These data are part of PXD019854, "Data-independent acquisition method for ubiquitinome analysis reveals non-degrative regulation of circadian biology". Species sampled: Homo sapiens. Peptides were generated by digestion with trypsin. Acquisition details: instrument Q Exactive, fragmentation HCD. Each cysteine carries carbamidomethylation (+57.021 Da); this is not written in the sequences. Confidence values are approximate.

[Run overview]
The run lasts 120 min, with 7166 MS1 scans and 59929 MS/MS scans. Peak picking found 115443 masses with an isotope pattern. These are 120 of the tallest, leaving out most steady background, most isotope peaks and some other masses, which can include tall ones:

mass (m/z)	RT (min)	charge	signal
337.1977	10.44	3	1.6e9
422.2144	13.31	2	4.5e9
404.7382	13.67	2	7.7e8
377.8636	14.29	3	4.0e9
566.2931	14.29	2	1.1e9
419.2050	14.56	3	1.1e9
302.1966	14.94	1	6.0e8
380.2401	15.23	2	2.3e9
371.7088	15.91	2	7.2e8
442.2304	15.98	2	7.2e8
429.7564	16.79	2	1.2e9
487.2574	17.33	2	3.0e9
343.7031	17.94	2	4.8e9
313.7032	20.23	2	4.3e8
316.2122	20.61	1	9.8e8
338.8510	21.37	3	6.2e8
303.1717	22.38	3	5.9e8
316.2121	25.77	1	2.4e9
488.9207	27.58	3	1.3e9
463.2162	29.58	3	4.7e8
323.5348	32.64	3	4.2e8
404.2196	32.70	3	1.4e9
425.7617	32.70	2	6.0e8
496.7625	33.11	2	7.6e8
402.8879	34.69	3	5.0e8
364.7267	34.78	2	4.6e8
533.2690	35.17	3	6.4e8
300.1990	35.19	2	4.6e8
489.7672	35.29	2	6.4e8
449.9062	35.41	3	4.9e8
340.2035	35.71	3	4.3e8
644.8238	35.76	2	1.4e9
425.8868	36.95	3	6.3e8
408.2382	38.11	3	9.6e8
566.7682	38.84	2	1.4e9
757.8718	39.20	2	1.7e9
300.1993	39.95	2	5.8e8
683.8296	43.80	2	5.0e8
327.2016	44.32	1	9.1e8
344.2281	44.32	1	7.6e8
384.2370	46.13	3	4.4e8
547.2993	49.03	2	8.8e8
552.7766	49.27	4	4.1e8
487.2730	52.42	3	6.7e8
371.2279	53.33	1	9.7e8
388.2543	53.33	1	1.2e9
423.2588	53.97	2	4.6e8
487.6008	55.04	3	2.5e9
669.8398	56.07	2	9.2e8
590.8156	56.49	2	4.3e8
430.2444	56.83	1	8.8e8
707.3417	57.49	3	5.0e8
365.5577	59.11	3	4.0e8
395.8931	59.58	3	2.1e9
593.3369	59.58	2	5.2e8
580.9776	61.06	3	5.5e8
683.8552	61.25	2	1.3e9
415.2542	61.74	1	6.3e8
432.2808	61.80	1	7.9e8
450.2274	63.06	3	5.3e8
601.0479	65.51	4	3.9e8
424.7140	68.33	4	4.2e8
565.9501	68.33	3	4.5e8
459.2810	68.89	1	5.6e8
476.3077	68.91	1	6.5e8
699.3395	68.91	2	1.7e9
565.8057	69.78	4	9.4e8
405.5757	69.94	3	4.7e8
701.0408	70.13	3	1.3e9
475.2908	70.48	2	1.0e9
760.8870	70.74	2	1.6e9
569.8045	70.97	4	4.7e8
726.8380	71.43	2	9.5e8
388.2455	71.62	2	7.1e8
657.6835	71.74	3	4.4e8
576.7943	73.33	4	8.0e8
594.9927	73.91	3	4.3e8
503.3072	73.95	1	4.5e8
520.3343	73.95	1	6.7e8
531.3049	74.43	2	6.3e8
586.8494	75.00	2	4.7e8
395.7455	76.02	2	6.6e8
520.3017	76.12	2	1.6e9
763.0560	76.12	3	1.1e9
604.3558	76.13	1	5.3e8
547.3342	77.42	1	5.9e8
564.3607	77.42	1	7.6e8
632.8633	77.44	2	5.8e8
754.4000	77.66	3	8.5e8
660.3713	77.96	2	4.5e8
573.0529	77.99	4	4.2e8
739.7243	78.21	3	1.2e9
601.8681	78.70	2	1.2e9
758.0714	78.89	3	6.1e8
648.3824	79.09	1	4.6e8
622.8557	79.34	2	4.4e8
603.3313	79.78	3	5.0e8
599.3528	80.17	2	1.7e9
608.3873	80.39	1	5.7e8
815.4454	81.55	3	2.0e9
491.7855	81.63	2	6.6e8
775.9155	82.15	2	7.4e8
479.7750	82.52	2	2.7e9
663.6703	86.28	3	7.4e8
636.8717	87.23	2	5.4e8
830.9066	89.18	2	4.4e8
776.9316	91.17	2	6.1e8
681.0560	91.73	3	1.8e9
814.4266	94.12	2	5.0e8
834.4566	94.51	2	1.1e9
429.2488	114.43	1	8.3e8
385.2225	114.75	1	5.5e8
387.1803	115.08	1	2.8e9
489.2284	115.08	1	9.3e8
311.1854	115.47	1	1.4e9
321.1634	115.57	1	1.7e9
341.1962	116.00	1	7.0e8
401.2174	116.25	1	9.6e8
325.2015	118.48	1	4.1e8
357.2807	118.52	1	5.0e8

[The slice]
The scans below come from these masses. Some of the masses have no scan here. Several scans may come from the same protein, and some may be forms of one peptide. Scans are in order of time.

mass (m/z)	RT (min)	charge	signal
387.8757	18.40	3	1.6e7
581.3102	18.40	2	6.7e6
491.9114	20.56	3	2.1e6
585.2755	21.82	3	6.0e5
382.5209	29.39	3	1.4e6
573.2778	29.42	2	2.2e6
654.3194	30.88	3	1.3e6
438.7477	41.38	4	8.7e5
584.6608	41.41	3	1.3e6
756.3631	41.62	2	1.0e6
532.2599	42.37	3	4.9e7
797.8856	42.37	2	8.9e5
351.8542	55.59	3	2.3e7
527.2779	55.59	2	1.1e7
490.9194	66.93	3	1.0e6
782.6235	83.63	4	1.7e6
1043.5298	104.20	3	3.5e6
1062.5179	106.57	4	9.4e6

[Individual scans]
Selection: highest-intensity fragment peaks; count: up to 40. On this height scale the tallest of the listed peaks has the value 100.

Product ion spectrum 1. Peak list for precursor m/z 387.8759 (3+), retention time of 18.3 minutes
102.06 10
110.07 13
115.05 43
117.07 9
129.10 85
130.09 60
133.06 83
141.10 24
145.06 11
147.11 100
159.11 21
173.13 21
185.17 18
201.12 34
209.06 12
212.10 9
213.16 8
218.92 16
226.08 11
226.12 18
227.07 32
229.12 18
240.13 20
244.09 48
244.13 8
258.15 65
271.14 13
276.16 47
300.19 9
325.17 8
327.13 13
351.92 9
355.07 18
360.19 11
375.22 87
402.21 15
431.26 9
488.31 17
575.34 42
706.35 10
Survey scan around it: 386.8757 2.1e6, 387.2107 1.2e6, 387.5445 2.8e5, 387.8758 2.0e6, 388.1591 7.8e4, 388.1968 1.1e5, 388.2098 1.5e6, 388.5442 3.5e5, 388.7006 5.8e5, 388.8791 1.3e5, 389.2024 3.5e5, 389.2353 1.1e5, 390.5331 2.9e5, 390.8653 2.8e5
Annotation: 147.11 y1, 276.16 y2, 375.22 y3, 488.31 y4, 575.34 y5, 244.09 b2, 129.10 y1-H2O, 130.09 y1-NH3, 258.15 y2-H2O, 226.08 b2-H2O, 227.07 b2-NH3, 327.13 b3-H2O, 173.13 internal SI-CO, 185.17 internal IV-CO, 201.12 internal SI, 213.16 internal IV, 229.12 internal VE, 300.19 internal SIV, 102.06 imm E
Candidate peptides: {"DQTK(+114.04)SIVEK": 0.99}

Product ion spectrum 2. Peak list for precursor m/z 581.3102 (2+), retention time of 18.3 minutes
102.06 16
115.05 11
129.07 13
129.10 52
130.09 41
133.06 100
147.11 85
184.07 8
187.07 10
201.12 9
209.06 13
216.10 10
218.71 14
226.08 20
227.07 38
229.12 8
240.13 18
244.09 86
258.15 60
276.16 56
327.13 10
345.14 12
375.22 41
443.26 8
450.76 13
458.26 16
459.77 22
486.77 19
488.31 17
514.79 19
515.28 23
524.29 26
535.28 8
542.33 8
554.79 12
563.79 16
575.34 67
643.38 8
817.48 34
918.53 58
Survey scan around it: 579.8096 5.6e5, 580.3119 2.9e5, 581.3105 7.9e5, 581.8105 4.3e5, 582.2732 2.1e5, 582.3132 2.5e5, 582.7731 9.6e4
Same neutral mass as scan 1, at another charge and at about the same time. The peaks in common include that scan's b2, y1, y2, y3, y4 and y5.
Annotation: 147.11 y1, 276.16 y2, 375.22 y3, 488.31 y4, 575.34 y5, 817.48 y6, 918.53 y7, 459.77 y7^2, 244.09 b2, 345.14 b3, 129.10 y1-H2O, 130.09 y1-NH3, 258.15 y2-H2O, 450.76 y7-H2O^2, 514.79 y8-H2O^2, 515.28 y8-NH3^2, 226.08 b2-H2O, 227.07 b2-NH3, 327.13 b3-H2O, 216.10 a2, 201.12 internal SI, 229.12 internal VE, 443.26 internal K(+114.04)SI, 542.33 internal K(+114.04)SIV, 102.06 imm E
Candidate peptides: {"DQTK(+114.04)SIVEK": 0.99}

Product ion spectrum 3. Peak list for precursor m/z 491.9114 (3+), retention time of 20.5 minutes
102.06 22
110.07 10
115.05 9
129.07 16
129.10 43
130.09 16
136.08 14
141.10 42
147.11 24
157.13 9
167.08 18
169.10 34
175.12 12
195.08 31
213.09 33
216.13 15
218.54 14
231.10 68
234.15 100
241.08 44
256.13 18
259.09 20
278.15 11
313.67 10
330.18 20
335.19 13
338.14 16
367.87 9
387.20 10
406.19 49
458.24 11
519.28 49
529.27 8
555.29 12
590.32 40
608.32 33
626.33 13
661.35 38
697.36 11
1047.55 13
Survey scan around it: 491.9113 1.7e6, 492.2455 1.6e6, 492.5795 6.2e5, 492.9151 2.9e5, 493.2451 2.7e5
Annotation: 147.11 y1, 234.15 y2, 406.19 y4, 519.28 y5, 590.32 y6, 661.35 y7, 1047.55 y10, 608.32 y12^2, 259.09 b2, 129.10 y1-H2O, 130.09 y1-NH3, 216.13 y2-H2O, 241.08 b2-H2O, 338.14 b3-H2O, 102.06 a1, 231.10 a2, 141.10 internal PA-CO, 169.10 internal PA, 256.13 internal PAS, 387.20 internal SGK(+114.04), 458.24 internal ASGK(+114.04), 555.29 internal PASGK(+114.04), 626.33 internal PASGK(+114.04)A
Candidate peptides: {"EEPASGK(+114.04)AALGDSK": 0.99}

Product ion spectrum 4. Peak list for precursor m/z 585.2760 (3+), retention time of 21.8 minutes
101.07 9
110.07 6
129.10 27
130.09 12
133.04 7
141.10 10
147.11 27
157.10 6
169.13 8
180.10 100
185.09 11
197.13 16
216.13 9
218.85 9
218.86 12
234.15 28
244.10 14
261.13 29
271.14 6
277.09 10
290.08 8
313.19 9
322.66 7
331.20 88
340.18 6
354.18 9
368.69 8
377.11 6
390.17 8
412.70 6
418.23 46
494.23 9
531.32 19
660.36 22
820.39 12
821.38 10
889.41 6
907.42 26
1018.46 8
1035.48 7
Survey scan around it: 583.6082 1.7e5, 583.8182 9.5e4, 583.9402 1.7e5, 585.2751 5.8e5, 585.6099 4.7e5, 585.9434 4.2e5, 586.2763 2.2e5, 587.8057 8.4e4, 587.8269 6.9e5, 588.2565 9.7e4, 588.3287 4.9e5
Annotation: 147.11 y1, 234.15 y2, 331.20 y3, 418.23 y4, 531.32 y5, 660.36 y6, 820.39 y7, 907.42 y8, 1035.48 y9, 261.13 b2, 390.17 b3, 129.10 y1-H2O, 130.09 y1-NH3, 216.13 y2-H2O, 313.19 y3-H2O, 157.10 y3-H2O^2, 889.41 y8-H2O, 1018.46 y9-NH3, 197.13 b2-CH4SO, 185.09 internal SP, 277.09 internal M(+15.99)E, 290.08 internal CE, 377.11 internal SCE, 101.07 imm Q, 133.04 imm C(cam)
Candidate peptides: {"IM(+15.99)ESK(+114.04)QSCELSPSK": 0.99}

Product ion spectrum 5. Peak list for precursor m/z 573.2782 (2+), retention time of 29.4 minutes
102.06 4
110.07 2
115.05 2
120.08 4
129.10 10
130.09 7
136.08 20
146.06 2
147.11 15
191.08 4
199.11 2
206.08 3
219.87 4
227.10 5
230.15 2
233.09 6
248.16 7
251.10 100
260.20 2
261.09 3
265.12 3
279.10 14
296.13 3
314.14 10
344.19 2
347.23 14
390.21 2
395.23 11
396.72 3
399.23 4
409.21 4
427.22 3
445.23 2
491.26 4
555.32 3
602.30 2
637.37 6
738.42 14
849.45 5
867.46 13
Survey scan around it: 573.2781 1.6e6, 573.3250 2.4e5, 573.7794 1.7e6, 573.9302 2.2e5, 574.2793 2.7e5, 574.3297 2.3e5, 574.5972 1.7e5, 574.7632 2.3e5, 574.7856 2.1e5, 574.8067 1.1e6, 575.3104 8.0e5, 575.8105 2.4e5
Annotation: 147.11 y1, 248.16 y2, 395.23 y3, 637.37 y4, 738.42 y5, 867.46 y6, 279.10 b2, 129.10 y1-H2O, 130.09 y1-NH3, 230.15 y2-H2O, 849.45 y6-H2O, 261.09 b2-H2O, 251.10 a2, 344.19 internal TK(+114.04), 390.21 internal K(+114.04)F, 491.26 internal TK(+114.04)F, 102.06 imm E, 120.08 imm F, 136.08 imm Y
Candidate peptides: {"DYETK(+114.04)FTK": 0.99}

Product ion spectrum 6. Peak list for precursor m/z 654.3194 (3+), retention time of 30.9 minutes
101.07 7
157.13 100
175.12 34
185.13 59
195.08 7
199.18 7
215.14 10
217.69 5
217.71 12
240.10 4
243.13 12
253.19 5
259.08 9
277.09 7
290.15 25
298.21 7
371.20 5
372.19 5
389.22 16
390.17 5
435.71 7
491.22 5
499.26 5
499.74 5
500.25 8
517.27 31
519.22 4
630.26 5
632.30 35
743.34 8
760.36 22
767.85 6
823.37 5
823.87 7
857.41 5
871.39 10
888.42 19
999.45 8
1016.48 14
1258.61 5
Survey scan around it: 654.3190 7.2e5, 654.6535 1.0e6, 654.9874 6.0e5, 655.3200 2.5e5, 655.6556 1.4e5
Annotation: 175.12 y1, 290.15 y2, 389.22 y3, 517.27 y4, 632.30 y5, 760.36 y6, 888.42 y7, 1016.48 y8, 1258.61 y9, 767.85 y11^2, 185.13 b2, 298.21 b3, 371.20 y3-H2O, 372.19 y3-NH3, 499.26 y4-H2O, 500.25 y4-NH3, 743.34 y6-NH3, 871.39 y7-NH3, 435.71 y7-H2O^2, 999.45 y8-NH3, 499.74 y8-H2O^2, 823.37 y12-H2O^2, 157.13 a2, 215.14 internal IE-CO, 243.13 internal IE, 259.08 internal EM(+15.99)-H2O, 277.09 internal EM(+15.99), 390.17 internal IEM(+15.99), 519.22 internal M(+15.99)EK(+114.04), 101.07 imm Q, 823.87 y12-H2O^2 13C
Candidate peptides: {"ALIEM(+15.99)EK(+114.04)QQQDQVDR": 0.99}

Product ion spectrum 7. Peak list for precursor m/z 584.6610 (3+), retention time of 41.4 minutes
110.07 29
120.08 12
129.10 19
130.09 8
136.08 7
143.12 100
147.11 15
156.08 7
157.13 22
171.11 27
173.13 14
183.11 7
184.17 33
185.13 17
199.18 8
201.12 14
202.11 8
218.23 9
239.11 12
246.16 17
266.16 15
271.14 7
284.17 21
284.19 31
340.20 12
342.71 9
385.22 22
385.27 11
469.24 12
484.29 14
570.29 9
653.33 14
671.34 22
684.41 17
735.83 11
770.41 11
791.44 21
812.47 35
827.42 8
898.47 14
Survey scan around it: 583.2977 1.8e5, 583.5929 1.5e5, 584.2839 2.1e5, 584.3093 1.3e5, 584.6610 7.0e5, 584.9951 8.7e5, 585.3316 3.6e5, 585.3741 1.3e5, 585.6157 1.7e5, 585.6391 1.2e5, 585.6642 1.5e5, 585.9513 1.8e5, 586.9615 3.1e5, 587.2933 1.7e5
Annotation: 147.11 y1, 284.17 y2, 385.22 y3, 484.29 y4, 684.41 y6, 342.71 y6^2, 812.47 y8, 791.44 y14^2, 171.11 b2, 129.10 y1-H2O, 130.09 y1-NH3, 266.16 y2-H2O, 143.12 a2, 173.13 internal TV-CO, 183.11 internal TV-H2O, 201.12 internal TV, 239.11 internal TH, 340.20 internal PK(+114.04), 469.24 internal PK(+114.04)E, 570.29 internal PK(+114.04)ET, 671.34 internal PK(+114.04)ETT, 770.41 internal PK(+114.04)ETTV, 110.07 imm H
Candidate peptides: {"GLPK(+114.04)ETTVGAVTVTHK": 0.90}

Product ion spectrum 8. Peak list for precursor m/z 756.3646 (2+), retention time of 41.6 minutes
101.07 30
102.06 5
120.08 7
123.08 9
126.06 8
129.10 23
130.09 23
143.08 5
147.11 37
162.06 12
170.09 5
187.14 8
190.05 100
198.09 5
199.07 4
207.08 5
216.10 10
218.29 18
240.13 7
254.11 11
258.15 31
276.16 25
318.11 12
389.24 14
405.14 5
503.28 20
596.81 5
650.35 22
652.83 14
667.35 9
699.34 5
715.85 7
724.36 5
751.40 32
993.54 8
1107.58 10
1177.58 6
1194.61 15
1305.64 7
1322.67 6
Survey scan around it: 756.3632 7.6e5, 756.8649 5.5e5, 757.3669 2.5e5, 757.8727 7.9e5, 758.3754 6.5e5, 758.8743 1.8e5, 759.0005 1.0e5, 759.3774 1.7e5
Annotation: 147.11 y1, 276.16 y2, 389.24 y3, 503.28 y4, 650.35 y5, 751.40 y6, 993.54 y7, 1107.58 y8, 1194.61 y9, 1322.67 y10, 190.05 b1, 318.11 b2, 405.14 b3, 129.10 y1-H2O, 130.09 y1-NH3, 258.15 y2-H2O, 1177.58 y9-NH3, 1305.64 y10-NH3, 652.83 y10-H2O^2, 254.11 b2-CH4SO, 162.06 a1, 724.36 parent-CH4SO^2, 198.09 internal QS-H2O, 216.10 internal QS, 101.07 imm Q, 102.06 imm E, 120.08 imm F
Candidate peptides: {"(+42.01)-M(+15.99)QSNK(+114.04)TFNLEK": 0.99}

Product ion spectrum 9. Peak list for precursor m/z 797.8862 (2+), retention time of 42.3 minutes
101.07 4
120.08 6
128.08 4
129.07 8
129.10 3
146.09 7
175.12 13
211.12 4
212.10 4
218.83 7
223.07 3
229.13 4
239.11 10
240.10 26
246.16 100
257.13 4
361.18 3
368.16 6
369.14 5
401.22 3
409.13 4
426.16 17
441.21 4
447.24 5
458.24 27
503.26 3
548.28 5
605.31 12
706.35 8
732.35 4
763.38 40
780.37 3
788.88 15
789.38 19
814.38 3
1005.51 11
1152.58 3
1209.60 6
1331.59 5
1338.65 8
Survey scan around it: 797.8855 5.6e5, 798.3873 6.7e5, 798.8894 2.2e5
Annotation: 175.12 y1, 246.16 y2, 361.18 y3, 458.24 y4, 605.31 y5, 706.35 y6, 763.38 y7, 1005.51 y8, 503.26 y8^2, 1152.58 y9, 1209.60 y10, 1338.65 y11, 257.13 b2, 441.21 y4-NH3, 239.11 b2-H2O, 240.10 b2-NH3, 368.16 b3-H2O, 369.14 b3-NH3, 426.16 b4-NH3, 814.38 b6-H2O, 1331.59 b11-H2O, 101.07 a1, 229.13 a2, 788.88 parent-H2O^2, 401.22 internal K(+114.04)GT, 447.24 internal GFK(+114.04), 548.28 internal FK(+114.04)GT, 120.08 imm F, 789.38 parent-H2O^2 13C
Candidate peptides: {"QQEGFK(+114.04)GTFPDAR": 0.99}

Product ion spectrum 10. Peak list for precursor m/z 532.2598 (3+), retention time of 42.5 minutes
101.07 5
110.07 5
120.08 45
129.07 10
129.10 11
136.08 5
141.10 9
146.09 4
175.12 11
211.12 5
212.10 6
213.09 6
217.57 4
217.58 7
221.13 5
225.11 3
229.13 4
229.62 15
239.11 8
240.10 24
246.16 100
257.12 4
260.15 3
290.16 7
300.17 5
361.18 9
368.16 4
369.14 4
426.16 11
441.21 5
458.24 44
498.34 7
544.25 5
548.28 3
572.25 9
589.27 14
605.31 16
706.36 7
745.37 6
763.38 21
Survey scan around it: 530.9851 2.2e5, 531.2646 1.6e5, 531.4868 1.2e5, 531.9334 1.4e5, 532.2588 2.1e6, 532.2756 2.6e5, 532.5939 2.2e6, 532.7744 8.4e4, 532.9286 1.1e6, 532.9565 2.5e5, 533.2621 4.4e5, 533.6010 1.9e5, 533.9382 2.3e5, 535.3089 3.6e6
Same neutral mass as scan 9, in a different charge state and at about the same time. Recurring here: that scan's b2, y1, y2, y3, y4, y5, y6 and y7.
Annotation: 175.12 y1, 246.16 y2, 361.18 y3, 458.24 y4, 229.62 y4^2, 605.31 y5, 706.36 y6, 763.38 y7, 257.12 b2, 441.21 y4-NH3, 745.37 y7-H2O, 239.11 b2-H2O, 240.10 b2-NH3, 368.16 b3-H2O, 369.14 b3-NH3, 426.16 b4-NH3, 572.25 b5-H2O, 101.07 a1, 229.13 a2, 213.09 internal PD, 300.17 internal K(+114.04)G, 548.28 internal FK(+114.04)GT, 120.08 imm F
Candidate peptides: {"QQEGFK(+114.04)GTFPDAR": 0.99}

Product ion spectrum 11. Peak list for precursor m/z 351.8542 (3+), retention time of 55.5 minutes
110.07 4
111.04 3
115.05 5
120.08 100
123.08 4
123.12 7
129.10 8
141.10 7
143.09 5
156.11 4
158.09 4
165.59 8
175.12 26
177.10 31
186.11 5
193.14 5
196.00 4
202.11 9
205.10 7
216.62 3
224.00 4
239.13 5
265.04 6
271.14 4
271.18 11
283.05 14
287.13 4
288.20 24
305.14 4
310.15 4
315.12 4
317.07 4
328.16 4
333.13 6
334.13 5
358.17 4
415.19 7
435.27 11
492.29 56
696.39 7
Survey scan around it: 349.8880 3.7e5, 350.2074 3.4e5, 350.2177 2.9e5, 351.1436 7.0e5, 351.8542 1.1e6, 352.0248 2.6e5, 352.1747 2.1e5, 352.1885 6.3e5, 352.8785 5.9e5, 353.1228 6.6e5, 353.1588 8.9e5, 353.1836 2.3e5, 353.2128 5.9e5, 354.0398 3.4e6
Annotation: 175.12 y1, 288.20 y2, 435.27 y3, 492.29 y4, 696.39 y6, 358.17 b2, 415.19 b3, 158.09 y1-NH3, 271.18 y2-NH3, 177.10 internal GF-CO, 205.10 internal GF, 120.08 imm F
Candidate peptides: {"DK(+114.04)GFGFIR": 0.99}

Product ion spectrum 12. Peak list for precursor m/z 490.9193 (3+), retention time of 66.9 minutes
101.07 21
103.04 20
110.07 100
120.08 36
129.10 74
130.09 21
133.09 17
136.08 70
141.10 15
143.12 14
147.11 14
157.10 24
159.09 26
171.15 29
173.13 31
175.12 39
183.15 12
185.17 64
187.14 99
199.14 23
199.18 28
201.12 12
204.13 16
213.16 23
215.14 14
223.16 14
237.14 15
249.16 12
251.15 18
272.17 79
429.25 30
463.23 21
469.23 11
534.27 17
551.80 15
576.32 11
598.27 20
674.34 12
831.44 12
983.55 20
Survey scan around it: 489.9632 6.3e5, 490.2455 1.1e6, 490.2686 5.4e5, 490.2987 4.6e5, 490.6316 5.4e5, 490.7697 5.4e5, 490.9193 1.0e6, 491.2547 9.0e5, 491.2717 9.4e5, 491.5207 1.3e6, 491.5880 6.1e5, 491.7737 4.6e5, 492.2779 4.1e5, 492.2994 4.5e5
Annotation: 175.12 y1, 469.23 y3, 598.27 y4, 463.23 b3, 576.32 b4, 534.27 y4-CH4SO, 831.44 y7-CH4SO, 272.17 a2, 120.08 imm F, 136.08 imm Y
Candidate peptides: {"GK(+114.04)YLPSLEM(+15.99)FR": 0.99}

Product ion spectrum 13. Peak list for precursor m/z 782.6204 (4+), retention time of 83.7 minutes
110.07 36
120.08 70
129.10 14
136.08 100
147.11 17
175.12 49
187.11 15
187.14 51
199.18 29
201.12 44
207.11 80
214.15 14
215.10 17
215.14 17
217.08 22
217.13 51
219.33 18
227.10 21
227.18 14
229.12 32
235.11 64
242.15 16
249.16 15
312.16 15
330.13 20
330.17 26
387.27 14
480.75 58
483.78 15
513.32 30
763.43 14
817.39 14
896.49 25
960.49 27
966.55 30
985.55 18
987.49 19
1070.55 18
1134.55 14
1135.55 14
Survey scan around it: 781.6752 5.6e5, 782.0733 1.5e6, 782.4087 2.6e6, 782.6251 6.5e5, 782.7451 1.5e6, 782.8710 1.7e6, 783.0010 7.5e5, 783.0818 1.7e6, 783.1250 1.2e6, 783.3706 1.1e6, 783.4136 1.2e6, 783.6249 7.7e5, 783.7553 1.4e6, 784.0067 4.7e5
Annotation: no assignments
Candidate peptides: unassigned

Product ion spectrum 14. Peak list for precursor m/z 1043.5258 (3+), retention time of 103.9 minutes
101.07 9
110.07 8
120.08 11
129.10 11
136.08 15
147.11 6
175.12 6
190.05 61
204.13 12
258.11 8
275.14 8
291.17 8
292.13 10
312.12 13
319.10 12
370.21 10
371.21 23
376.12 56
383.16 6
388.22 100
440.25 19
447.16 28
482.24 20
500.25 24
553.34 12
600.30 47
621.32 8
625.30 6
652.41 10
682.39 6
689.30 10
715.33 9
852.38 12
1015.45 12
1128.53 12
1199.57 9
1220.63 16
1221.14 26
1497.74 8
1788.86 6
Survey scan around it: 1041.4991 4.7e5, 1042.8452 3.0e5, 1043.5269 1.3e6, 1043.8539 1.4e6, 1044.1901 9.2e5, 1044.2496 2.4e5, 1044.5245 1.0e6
Annotation: 147.11 y1, 204.13 y2, 291.17 y3, 388.22 y4, 600.30 y6, 715.33 y7, 852.38 y8, 1015.45 y9, 1199.57 y11, 1497.74 y14, 1788.86 y16, 1220.63 y22^2, 190.05 b1, 319.10 b2, 376.12 b3, 447.16 b4, 689.30 b5, 1128.53 b9, 621.32 b10^2, 129.10 y1-H2O, 370.21 y4-H2O, 312.12 b3-CH4SO, 383.16 b4-CH4SO, 625.30 b5-CH4SO, 258.11 internal EGA, 292.13 internal YQ, 371.21 internal GAK(+114.04), 440.25 internal PTLQ, 500.25 internal EGAK(+114.04), 553.34 internal PTLQL, 652.41 internal PTLQLV, 101.07 imm Q, 110.07 imm H, 136.08 imm Y, 1221.14 y22^2 13C
Candidate peptides: {"(+42.01)-M(+15.99)EGAK(+114.04)PTLQLVYQAVQALYHDPDPSGK": 0.90}

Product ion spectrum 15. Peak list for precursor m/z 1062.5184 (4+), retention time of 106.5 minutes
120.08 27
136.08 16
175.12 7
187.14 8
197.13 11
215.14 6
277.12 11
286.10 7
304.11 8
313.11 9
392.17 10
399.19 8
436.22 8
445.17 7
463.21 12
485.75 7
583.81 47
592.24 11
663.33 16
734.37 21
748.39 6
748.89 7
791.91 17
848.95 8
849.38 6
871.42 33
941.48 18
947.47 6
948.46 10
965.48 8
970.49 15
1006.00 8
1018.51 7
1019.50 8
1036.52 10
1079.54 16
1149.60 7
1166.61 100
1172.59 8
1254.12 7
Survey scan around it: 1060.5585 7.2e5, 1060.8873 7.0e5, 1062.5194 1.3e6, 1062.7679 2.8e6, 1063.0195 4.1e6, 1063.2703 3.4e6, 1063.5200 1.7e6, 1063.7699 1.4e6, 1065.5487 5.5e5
Annotation: 175.12 y1, 392.17 y3, 463.21 y4, 663.33 y6, 734.37 y7, 871.42 y8, 436.22 y8^2, 970.49 y9, 485.75 y9^2, 1166.61 y11, 583.81 y11^2, 748.39 y14^2, 791.91 y15^2, 941.48 y18^2, 1006.00 y19^2, 1079.54 y20^2, 1172.59 y22^2, 1254.12 y23^2, 215.14 b2, 965.48 b8, 1036.52 b9, 1149.60 b10, 197.13 b2-H2O, 849.38 b7-NH3, 947.47 b8-H2O, 948.46 b8-NH3, 1018.51 b9-H2O, 1019.50 b9-NH3, 187.14 a2, 277.12 internal FE, 286.10 internal SDT-H2O, 304.11 internal SDT, 120.08 imm F, 136.08 imm Y, 748.89 y14^2 13C
Candidate peptides: {"LTNTYCLVAIGGSENFYSVFEGELSDTIPVVHASIAGCR": 0.99}

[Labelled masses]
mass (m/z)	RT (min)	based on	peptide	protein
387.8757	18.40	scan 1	DQTK(+114.04)SIVEK	RTN3
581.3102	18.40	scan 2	DQTK(+114.04)SIVEK	RTN3
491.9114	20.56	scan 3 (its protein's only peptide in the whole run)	EEPASGK(+114.04)AALGDSK	EIF4ENIF1 (rests on one peptide)
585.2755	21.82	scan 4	IM(+15.99)ESK(+114.04)QSCELSPSK	RASA1
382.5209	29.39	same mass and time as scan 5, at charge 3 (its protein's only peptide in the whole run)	DYETK(+114.04)FTK	ASAP1 (rests on one peptide)
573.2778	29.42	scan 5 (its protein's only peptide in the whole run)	DYETK(+114.04)FTK	ASAP1 (rests on one peptide)
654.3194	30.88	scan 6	ALIEM(+15.99)EK(+114.04)QQQDQVDR	NONO
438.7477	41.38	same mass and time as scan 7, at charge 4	GLPK(+114.04)ETTVGAVTVTHK	TNPO3
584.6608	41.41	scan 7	GLPK(+114.04)ETTVGAVTVTHK	TNPO3
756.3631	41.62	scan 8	(+42.01)-M(+15.99)QSNK(+114.04)TFNLEK	NONO
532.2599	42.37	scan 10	QQEGFK(+114.04)GTFPDAR	NONO
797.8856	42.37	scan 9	QQEGFK(+114.04)GTFPDAR	NONO
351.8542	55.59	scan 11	DK(+114.04)GFGFIR	NONO
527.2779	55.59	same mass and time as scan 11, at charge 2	DK(+114.04)GFGFIR	NONO
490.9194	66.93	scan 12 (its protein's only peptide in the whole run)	GK(+114.04)YLPSLEM(+15.99)FR	ZSCAN21 (rests on one peptide)
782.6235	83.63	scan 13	not assigned	-
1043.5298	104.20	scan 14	(+42.01)-M(+15.99)EGAK(+114.04)PTLQLVYQAVQALYHDPDPSGK	TNPO3
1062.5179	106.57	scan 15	LTNTYCLVAIGGSENFYSVFEGELSDTIPVVHASIAGCR	EIF6

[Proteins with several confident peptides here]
- Scans 6, 8, 9, 10 and 11: 4 peptides of Non-POU domain-containing octamer-binding protein (NONO, Q15233). These scans cover residues 1-11, 108-115, 273-287 and 366-378 of its 471 residues.
- Scans 7 and 14: 2 peptides of Transportin-3 (TNPO3, Q9Y5L0). These scans cover residues 1-27 and 878-893 of its 923 residues.